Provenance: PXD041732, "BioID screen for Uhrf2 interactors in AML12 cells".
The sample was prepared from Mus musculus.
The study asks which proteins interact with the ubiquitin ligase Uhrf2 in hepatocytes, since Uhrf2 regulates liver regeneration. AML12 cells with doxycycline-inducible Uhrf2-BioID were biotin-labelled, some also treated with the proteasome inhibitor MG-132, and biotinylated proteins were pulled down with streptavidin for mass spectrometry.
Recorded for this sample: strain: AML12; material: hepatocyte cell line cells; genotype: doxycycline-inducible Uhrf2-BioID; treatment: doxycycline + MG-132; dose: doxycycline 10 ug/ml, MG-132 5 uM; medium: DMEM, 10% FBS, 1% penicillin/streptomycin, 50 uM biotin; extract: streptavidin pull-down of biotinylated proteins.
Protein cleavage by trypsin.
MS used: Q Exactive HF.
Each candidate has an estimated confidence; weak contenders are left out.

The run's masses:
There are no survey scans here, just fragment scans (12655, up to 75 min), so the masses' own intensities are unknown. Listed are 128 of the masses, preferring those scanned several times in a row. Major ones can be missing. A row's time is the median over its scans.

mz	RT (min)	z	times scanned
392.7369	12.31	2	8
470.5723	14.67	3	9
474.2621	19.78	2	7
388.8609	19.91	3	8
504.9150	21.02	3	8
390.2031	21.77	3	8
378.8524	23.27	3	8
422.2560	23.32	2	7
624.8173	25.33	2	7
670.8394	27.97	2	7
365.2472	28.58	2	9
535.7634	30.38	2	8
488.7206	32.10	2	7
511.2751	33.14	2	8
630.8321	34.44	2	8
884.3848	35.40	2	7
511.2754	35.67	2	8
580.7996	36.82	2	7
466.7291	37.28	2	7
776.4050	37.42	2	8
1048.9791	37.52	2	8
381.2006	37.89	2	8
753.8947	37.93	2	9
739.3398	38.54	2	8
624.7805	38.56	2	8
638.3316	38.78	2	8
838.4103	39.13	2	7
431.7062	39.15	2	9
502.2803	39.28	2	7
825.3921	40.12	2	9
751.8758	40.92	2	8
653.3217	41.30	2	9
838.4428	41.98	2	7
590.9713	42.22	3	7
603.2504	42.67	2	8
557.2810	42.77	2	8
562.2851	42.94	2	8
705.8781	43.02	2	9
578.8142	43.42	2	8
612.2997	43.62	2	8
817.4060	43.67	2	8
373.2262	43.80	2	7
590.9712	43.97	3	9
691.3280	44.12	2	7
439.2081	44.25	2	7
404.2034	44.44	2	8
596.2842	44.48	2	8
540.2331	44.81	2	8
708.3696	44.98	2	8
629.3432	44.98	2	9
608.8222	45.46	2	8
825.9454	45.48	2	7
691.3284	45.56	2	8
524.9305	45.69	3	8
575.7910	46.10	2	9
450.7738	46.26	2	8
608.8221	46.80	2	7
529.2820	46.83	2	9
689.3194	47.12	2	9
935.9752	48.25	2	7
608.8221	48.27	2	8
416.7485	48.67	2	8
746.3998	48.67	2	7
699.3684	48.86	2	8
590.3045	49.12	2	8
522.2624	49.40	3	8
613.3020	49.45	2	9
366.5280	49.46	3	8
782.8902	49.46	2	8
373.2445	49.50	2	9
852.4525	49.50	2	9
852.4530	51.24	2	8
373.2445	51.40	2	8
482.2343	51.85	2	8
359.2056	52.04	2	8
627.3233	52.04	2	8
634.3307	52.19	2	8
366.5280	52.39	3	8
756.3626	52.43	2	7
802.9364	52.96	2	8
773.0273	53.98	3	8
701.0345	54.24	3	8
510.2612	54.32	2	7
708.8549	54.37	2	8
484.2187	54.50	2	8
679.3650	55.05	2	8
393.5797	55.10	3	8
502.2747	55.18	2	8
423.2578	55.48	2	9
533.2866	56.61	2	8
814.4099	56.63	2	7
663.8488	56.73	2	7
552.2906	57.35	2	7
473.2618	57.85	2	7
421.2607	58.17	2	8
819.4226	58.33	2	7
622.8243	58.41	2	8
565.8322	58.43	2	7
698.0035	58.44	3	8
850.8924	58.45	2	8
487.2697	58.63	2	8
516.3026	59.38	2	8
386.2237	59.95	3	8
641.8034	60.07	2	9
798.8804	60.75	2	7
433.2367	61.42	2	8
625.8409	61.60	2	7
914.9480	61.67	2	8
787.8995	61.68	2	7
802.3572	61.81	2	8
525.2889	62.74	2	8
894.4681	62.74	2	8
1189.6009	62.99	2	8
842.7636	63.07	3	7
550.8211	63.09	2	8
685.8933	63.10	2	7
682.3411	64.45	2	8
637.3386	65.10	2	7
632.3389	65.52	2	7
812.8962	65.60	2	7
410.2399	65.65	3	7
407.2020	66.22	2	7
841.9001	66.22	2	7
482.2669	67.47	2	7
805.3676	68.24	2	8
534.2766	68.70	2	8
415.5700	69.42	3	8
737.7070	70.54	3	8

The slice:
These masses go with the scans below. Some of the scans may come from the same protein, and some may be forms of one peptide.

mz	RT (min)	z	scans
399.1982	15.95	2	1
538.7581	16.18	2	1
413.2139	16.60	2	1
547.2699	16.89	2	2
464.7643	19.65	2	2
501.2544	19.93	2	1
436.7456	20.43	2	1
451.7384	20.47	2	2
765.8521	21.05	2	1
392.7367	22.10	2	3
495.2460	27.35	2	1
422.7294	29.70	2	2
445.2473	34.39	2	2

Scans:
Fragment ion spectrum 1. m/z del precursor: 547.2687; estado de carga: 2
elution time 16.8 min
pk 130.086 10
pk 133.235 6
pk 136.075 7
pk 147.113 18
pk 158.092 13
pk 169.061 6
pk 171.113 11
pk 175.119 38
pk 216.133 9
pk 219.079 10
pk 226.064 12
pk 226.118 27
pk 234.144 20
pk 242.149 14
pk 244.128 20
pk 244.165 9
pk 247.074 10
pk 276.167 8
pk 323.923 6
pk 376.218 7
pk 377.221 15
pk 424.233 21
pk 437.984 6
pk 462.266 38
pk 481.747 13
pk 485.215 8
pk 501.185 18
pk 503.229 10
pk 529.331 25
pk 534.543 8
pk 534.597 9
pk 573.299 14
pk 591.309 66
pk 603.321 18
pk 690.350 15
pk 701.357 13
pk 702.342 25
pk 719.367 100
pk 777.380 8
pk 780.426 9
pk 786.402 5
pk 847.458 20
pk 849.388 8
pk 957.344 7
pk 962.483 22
Proposed sequence: MDKQESVTR 0.99
Protein: PHD and RING finger domain-containing protein 1 (Phrf1, A6H619)
Peak assignments:
- 158.092: y1-17
- 175.119: y1
- 216.133: int DK-28
- 219.079: a2
- 244.128: int DK
- 247.074: b2
- 276.167: y2
- 424.233: y7^2
- 462.266: y4
- 481.747: y8^2
- 485.215: b4-18
- 503.229: b4
- 573.299: y5-18
- 591.309: y5
- 701.357: y6-18
- 702.342: y6-17
- 719.367: y6
- 847.458: y7
- 962.483: y8

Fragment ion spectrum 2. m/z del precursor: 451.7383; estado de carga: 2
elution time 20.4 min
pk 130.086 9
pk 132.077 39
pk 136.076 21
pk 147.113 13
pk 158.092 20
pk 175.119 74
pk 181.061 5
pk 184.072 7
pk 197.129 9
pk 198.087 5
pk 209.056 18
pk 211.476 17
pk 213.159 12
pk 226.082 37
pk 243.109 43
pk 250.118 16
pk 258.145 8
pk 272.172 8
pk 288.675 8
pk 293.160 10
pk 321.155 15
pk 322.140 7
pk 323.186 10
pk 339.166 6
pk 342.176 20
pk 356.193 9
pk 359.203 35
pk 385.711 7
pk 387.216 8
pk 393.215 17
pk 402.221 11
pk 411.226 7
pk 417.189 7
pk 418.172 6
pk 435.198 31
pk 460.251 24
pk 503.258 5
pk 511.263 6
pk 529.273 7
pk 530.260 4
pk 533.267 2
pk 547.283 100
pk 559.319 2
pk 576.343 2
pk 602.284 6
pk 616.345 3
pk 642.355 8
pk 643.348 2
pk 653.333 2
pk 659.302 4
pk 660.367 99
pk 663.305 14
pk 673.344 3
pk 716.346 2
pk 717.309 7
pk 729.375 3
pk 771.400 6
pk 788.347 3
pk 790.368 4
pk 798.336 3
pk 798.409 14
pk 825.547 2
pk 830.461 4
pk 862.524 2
Proposed sequence: NQLSTPSR 0.99
Protein: Rho GTPase-activating protein 11A (Arhgap11a, Q80Y19)
Peak assignments:
- 158.092: y1-17
- 175.119: y1
- 226.082: b2-17
- 243.109: b2
- 339.166: b3-17
- 342.176: y3-17
- 356.193: b3
- 359.203: y3
- 385.711: y7-18^2
- 460.251: y4
- 529.273: y5-18
- 530.260: y5-17
- 547.283: y5
- 642.355: y6-18
- 660.367: y6
- 771.400: y7-17

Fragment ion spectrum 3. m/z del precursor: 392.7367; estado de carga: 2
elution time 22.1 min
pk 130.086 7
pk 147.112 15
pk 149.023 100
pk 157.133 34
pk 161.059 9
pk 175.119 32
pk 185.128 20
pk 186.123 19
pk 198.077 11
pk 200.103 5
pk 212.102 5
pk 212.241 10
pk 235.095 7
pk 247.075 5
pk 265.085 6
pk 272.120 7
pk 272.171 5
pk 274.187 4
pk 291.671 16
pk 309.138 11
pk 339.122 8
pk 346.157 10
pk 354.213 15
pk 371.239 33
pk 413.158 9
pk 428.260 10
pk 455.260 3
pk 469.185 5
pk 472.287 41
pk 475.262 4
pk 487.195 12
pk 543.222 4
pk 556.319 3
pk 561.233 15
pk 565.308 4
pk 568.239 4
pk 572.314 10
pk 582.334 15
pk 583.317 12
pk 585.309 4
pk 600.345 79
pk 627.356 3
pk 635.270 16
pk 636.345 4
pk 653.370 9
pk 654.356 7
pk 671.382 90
Proposed sequence: IAQTPVR 0.99
Protein: PHD and RING finger domain-containing protein 1 (Phrf1, A6H619)
Peak assignments:
- 157.133: a2
- 175.119: y1
- 185.128: b2
- 200.103: int AQ
- 274.187: y2
- 291.671: y5-18^2
- 354.213: y3-17
- 371.239: y3
- 455.260: y4-17
- 472.287: y4
- 582.334: y5-18
- 583.317: y5-17
- 600.345: y5
- 653.370: y6-18
- 654.356: y6-17
- 671.382: y6

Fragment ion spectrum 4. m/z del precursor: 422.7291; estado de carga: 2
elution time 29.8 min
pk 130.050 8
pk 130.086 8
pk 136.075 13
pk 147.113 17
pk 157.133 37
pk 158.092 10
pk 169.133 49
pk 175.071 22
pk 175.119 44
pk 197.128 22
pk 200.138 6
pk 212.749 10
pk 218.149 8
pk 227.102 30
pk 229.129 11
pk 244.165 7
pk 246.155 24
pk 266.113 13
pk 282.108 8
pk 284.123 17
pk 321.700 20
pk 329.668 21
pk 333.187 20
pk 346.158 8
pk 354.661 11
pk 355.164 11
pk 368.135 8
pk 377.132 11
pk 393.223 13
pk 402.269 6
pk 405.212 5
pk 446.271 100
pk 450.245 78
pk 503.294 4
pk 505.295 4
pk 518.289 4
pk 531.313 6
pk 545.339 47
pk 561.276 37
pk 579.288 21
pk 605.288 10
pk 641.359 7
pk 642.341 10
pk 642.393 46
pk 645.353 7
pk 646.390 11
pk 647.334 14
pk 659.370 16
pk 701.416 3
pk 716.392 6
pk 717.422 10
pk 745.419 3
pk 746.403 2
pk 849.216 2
Proposed sequence: DSPVLSAR 0.99
Protein: PHD and RING finger domain-containing protein 1 (Phrf1, A6H619)
Peak assignments:
- 158.092: y1-17
- 175.071: a2
- 175.119: y1
- 229.129: y2-17
- 246.155: y2
- 282.108: b3-18
- 321.700: y6^2
- 333.187: y3
- 446.271: y4
- 545.339: y5
- 642.393: y6

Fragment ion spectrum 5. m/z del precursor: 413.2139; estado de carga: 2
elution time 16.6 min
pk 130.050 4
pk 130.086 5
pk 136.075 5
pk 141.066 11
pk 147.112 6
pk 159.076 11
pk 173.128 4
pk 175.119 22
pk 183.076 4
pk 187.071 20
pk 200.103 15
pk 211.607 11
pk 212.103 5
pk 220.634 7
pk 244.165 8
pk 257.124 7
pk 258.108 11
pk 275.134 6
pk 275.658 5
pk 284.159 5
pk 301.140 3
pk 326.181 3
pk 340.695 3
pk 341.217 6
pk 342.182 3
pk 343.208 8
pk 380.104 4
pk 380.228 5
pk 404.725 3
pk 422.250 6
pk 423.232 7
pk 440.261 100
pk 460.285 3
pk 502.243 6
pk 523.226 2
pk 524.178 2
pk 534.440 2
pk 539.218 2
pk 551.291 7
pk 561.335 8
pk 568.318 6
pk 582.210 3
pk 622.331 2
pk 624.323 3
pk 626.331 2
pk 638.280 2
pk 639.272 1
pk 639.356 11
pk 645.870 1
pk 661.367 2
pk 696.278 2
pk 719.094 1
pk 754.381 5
Proposed sequence: ADAQPPAR 0.99
Protein: Ubinuclein-2 (Ubn2, Q80WC1)
Peak assignments:
- 159.076: a2
- 175.119: y1
- 187.071: b2
- 200.103: int AQ
- 220.634: y4^2
- 258.108: b3
- 326.181: y3-17
- 343.208: y3
- 422.250: y4-18
- 423.232: y4-17
- 440.261: y4
- 551.291: y5-17
- 568.318: y5
- 622.331: y6-17
- 639.356: y6
- 754.381: y7

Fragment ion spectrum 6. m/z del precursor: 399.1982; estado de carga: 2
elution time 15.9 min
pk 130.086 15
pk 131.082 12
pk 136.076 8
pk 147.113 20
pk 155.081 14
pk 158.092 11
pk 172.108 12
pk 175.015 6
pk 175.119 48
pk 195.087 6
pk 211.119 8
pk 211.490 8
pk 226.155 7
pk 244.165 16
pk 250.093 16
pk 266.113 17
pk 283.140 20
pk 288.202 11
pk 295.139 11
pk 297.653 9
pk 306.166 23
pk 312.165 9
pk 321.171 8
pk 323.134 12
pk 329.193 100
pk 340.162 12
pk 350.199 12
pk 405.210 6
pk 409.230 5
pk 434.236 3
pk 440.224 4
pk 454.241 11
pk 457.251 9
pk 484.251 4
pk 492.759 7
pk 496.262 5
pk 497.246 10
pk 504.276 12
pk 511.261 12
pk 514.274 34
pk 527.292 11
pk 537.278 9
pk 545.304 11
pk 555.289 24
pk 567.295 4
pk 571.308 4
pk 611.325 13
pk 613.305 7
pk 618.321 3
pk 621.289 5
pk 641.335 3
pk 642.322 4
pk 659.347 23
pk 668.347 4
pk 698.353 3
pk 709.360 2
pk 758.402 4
Proposed sequence: EGPGQPGR 0.99
Protein: PHD and RING finger domain-containing protein 1 (Phrf1, A6H619)
Peak assignments:
- 155.081: int GP
- 158.092: y1-17
- 175.119: y1
- 266.113: b3-18
- 283.140: int PGQ
- 297.653: y6-17^2
- 306.166: y6^2
- 312.165: y3-17
- 323.134: b4-18
- 329.193: y3
- 340.162: int GPGQ
- 440.224: y4-17
- 457.251: y4
- 497.246: y5-17
- 514.274: y5
- 611.325: y6
- 668.347: y7

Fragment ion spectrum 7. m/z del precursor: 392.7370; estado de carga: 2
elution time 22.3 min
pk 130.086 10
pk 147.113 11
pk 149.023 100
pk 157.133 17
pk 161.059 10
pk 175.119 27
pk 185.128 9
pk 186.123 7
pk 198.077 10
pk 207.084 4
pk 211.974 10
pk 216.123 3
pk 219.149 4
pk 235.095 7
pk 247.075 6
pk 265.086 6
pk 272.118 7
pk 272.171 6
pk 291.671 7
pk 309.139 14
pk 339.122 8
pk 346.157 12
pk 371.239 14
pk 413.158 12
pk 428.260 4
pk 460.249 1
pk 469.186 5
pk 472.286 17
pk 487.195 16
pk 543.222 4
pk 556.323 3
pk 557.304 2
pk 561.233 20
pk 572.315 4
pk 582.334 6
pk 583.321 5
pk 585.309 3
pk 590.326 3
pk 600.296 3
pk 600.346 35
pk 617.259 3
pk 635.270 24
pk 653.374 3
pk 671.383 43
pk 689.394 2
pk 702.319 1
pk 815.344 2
Same precursor as scan 3 and at about the same time. Shared peaks include scan 3's b2, y1, y3, y4, y5 and y6.
Proposed sequence: IAQTPVR 0.99
Protein: PHD and RING finger domain-containing protein 1 (Phrf1, A6H619)
Peak assignments:
- 157.133: a2
- 175.119: y1
- 185.128: b2
- 291.671: y5-18^2
- 371.239: y3
- 472.286: y4
- 582.334: y5-18
- 583.321: y5-17
- 600.346: y5
- 653.374: y6-18
- 671.383: y6

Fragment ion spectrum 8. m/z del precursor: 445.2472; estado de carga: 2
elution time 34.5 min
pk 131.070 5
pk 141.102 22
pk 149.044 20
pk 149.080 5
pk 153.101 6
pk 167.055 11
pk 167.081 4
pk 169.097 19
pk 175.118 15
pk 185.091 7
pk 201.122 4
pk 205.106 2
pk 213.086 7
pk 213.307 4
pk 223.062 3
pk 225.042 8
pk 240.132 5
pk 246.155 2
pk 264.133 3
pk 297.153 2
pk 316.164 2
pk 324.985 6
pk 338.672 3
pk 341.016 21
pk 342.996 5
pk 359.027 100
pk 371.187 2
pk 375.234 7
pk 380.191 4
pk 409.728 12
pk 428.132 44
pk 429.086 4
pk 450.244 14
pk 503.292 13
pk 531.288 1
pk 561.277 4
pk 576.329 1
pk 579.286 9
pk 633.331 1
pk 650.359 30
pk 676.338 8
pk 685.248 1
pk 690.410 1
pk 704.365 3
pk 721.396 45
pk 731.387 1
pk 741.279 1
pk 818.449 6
Proposed sequence: APAFQTVR 0.99
Protein: PHD and RING finger domain-containing protein 1 (Phrf1, A6H619)
Peak assignments:
- 141.102: a2
- 169.097: b2
- 175.118: y1
- 240.132: b3
- 316.164: int PAF
- 375.234: y3
- 409.728: y7^2
- 503.292: y4
- 633.331: y5-17
- 650.359: y5
- 704.365: y6-17
- 721.396: y6
- 818.449: y7

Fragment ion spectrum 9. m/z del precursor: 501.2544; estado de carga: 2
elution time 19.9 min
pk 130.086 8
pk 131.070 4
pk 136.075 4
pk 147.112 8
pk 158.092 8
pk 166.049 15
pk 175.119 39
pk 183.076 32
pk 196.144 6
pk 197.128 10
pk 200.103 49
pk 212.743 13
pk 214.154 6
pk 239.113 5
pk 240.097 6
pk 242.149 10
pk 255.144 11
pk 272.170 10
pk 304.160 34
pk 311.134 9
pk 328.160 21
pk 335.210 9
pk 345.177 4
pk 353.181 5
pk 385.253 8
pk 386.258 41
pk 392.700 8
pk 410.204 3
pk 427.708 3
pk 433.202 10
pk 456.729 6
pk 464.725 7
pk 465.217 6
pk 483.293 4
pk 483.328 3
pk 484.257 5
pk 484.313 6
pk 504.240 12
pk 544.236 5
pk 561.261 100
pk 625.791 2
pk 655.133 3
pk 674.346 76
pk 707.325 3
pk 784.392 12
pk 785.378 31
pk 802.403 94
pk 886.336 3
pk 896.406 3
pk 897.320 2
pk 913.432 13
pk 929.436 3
Proposed sequence: AQQLGAEER 0.99
Protein: Rho GTPase-activating protein 11A (Arhgap11a, Q80Y19)
Peak assignments:
- 158.092: y1-17
- 175.119: y1
- 183.076: b2-17
- 200.103: b2
- 214.154: int QL-28
- 242.149: int QL
- 304.160: y2
- 311.134: b3-17
- 328.160: b3
- 392.700: y7-18^2
- 433.202: y3
- 456.729: y8-18^2
- 504.240: y4
- 544.236: y5-17
- 561.261: y5
- 674.346: y6
- 784.392: y7-18
- 785.378: y7-17
- 802.403: y7
- 913.432: y8-17

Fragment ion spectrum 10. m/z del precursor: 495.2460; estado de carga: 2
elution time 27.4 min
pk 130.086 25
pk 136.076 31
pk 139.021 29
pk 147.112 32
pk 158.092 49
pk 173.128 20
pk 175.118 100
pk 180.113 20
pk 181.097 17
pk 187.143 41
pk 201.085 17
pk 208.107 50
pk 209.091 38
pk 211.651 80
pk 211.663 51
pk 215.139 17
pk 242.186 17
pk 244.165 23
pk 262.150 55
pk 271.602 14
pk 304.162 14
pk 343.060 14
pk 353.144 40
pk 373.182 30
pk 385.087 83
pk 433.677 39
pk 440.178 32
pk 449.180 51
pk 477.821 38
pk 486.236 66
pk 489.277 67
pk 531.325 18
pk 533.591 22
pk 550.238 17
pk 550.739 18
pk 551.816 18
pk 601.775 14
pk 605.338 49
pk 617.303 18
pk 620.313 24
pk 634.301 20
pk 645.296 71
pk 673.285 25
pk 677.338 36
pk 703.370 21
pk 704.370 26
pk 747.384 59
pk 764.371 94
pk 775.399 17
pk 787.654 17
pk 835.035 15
Proposed sequence: QPSGMNISR 0.99
Protein: Ubinuclein-2 (Ubn2, Q80WC1)
Peak assignments:
- 158.092: y1-17
- 175.118: y1
- 208.107: b2-18
- 209.091: b2-17
- 262.150: y2
- 353.144: b4-17
- 486.236: parent-18^2
- 489.277: y4
- 620.313: y5
- 677.338: y6
- 764.371: y7

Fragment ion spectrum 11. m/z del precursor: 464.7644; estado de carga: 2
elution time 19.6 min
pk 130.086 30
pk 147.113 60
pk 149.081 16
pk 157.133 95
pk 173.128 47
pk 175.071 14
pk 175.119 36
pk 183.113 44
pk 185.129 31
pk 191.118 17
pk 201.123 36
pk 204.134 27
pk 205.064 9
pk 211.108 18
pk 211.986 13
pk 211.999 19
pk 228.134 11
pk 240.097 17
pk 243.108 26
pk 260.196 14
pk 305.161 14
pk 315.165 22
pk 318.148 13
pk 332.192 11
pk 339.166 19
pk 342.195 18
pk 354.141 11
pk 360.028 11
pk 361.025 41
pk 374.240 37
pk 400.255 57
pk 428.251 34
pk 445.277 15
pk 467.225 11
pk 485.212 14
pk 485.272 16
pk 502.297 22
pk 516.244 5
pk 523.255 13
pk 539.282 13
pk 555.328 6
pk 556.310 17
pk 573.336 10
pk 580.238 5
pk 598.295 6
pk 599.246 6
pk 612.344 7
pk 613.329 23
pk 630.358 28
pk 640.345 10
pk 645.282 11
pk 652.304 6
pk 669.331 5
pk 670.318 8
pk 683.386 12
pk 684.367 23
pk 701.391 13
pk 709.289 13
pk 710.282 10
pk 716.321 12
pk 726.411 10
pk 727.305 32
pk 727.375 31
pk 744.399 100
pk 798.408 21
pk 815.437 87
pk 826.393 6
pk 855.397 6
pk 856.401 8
Proposed sequence: LANQQNLK 0.99
Protein: Rho GTPase-activating protein 11A (Arhgap11a, Q80Y19)
Peak assignments:
- 130.086: y1-17
- 147.113: y1
- 157.133: a2
- 185.129: b2
- 228.134: int NL
- 243.108: int NQ
- 260.196: y2
- 374.240: y3
- 485.212: int NQQN
- 485.272: y4-17
- 502.297: y4
- 613.329: y5-17
- 630.358: y5
- 652.304: b6-17
- 669.331: b6
- 727.375: y6-17
- 744.399: y6
- 798.408: y7-17
- 815.437: y7

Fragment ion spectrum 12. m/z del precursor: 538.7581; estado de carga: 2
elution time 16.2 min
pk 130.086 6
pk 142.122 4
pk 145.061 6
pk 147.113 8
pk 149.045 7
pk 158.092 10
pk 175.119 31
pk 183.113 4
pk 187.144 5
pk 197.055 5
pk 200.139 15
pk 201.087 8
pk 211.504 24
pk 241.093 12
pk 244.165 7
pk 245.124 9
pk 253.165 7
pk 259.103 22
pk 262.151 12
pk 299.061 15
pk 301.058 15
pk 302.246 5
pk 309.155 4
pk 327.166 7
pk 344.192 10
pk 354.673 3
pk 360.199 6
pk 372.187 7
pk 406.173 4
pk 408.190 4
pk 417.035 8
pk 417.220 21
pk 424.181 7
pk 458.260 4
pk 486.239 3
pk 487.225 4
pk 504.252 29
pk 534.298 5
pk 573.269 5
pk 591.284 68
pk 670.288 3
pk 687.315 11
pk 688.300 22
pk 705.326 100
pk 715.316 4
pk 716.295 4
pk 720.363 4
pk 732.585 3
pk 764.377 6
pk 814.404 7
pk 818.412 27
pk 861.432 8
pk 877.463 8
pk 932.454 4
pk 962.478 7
Proposed sequence: GSNLNSSGANR 0.99
Protein: Ubinuclein-2 (Ubn2, Q80WC1)
Peak assignments:
- 145.061: b2
- 158.092: y1-17
- 175.119: y1
- 241.093: b3-18
- 259.103: b3
- 344.192: a4
- 360.199: y3
- 372.187: b4
- 417.220: y4
- 487.225: y5-17
- 504.252: y5
- 591.284: y6
- 687.315: y7-18
- 688.300: y7-17
- 705.326: y7
- 818.412: y8
- 932.454: y9

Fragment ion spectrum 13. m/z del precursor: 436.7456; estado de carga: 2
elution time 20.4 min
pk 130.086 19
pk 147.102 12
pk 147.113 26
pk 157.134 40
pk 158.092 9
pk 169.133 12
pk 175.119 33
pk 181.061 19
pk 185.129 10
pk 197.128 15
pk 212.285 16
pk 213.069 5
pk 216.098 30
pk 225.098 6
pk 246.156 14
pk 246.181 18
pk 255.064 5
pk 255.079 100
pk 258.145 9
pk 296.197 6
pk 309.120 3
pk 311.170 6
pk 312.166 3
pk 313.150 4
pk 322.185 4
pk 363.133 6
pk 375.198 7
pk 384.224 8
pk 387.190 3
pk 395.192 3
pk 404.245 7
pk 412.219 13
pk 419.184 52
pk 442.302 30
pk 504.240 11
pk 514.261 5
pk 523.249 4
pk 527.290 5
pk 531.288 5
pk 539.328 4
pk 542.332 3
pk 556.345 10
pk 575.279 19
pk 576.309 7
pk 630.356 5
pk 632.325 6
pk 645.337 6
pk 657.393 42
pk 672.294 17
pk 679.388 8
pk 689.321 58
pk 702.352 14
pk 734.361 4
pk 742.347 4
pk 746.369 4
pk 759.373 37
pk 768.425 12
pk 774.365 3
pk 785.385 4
Proposed sequence: SQTNPVVK 0.99
Protein: Ubinuclein-2 (Ubn2, Q80WC1)
Peak assignments:
- 130.086: y1-17
- 147.113: y1
- 216.098: b2
- 246.181: y2
- 296.197: int PVV
- 311.170: int NPV
- 313.150: int TNP
- 384.224: y7-18^2
- 412.219: int TNPV
- 442.302: y4
- 556.345: y5
- 657.393: y6
- 768.425: y7-17
Looks chimeric with: ALNAEEAR (2+, m/z 437.22): y1 175.119, b2 185.129, y2 246.156, y3 375.198, y4 504.240, y5 575.279, y6 689.321

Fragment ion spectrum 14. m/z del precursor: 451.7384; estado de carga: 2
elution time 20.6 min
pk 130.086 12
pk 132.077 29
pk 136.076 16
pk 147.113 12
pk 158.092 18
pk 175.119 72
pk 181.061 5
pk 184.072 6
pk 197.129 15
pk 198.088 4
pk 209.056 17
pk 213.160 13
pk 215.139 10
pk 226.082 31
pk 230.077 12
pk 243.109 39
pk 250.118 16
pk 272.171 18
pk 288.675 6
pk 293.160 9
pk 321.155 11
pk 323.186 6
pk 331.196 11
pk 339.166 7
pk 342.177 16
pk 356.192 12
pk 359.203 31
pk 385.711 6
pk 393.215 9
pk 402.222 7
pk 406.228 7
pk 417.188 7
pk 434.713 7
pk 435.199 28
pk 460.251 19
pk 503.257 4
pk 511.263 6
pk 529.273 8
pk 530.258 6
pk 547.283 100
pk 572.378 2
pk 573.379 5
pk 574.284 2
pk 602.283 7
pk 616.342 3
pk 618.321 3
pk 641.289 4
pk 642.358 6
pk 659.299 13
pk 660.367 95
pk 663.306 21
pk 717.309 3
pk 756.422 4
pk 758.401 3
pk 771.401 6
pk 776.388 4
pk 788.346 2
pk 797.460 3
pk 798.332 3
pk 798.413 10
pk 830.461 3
Same precursor as scan 2 and at about the same time. Shared peaks include scan 2's b2, b3, y1, y3, y4, y5 and y6.
Proposed sequence: NQLSTPSR 0.99
Protein: Rho GTPase-activating protein 11A (Arhgap11a, Q80Y19)
Peak assignments:
- 158.092: y1-17
- 175.119: y1
- 226.082: b2-17
- 243.109: b2
- 339.166: b3-17
- 342.177: y3-17
- 356.192: b3
- 359.203: y3
- 385.711: y7-18^2
- 460.251: y4
- 529.273: y5-18
- 530.258: y5-17
- 547.283: y5
- 642.358: y6-18
- 660.367: y6
- 771.401: y7-17

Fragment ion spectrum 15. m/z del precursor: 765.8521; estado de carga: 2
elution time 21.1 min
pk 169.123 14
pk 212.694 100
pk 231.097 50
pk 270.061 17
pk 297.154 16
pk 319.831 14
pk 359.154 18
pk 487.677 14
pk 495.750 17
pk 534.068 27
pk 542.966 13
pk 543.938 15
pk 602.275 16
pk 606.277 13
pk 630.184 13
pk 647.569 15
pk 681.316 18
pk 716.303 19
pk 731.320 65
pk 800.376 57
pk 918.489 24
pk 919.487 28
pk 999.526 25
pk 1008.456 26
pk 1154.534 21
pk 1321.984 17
Proposed sequence: KTEGGEEPPTQGAET 0.90
Protein: PHD and RING finger domain-containing protein 1 (Phrf1, A6H619)
Peak assignments:
- 231.097: y2-18
- 359.154: y4-18
- 602.275: b6
- 606.277: y6
- 731.320: b7
- 800.376: y8
- 1008.456: b10-18
- 1154.534: b11

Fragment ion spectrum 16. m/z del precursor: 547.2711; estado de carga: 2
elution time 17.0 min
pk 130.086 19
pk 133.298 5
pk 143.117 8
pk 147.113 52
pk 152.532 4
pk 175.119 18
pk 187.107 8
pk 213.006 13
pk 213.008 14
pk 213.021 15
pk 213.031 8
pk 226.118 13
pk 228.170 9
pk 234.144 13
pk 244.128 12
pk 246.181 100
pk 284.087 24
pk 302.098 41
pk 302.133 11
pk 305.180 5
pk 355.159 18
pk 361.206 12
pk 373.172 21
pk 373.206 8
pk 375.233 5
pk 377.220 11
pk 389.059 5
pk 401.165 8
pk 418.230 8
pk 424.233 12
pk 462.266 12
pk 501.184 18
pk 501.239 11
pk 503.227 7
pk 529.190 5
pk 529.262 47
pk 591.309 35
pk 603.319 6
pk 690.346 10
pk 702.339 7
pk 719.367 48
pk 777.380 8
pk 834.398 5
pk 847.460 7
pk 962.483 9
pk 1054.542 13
Same precursor as scan 1 and at about the same time. The peaks in common include scan 1's b4, y1, y4, y5, y6, y7, y7^2 and y8.
Proposed sequence: MDKQESVTR 0.99
Protein: PHD and RING finger domain-containing protein 1 (Phrf1, A6H619)
Peak assignments:
- 175.119: y1
- 375.233: y3
- 424.233: y7^2
- 462.266: y4
- 503.227: b4
- 591.309: y5
- 702.339: y6-17
- 719.367: y6
- 847.460: y7
- 962.483: y8

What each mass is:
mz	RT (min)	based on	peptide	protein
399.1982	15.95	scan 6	EGPGQPGR	Phrf1
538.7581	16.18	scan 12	GSNLNSSGANR	Ubn2
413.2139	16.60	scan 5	ADAQPPAR	Ubn2
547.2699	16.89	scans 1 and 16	MDKQESVTR	Phrf1
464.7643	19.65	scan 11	LANQQNLK	Arhgap11a
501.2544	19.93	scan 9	AQQLGAEER	Arhgap11a
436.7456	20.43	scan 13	SQTNPVVK	Ubn2
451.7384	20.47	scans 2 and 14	NQLSTPSR	Arhgap11a
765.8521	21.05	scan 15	KTEGGEEPPTQGAET	Phrf1
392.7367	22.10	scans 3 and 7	IAQTPVR	Phrf1
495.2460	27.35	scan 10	QPSGMNISR	Ubn2
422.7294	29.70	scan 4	DSPVLSAR	Phrf1
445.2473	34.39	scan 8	APAFQTVR	Phrf1

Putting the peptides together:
- Scans 1, 3, 4, 6, 7, 8, 15 and 16: 6 peptides of PHD and RING finger domain-containing protein 1 (Phrf1, A6H619). These scans cover residues 600-606, 719-726, 870-877, 1152-1160, 1378-1385 and 1668-1682 of its 1682 residues.
- Scans 2, 9, 11 and 14: 3 peptides of Rho GTPase-activating protein 11A (Arhgap11a, Q80Y19). These scans cover residues 144-152, 461-468 and 711-718 of its 987 residues.
- Scans 5, 10, 12 and 13: 4 peptides of Ubinuclein-2 (Ubn2, Q80WC1). These scans cover residues 49-56, 918-925, 1081-1089 and 1143-1153 of its 1314 residues.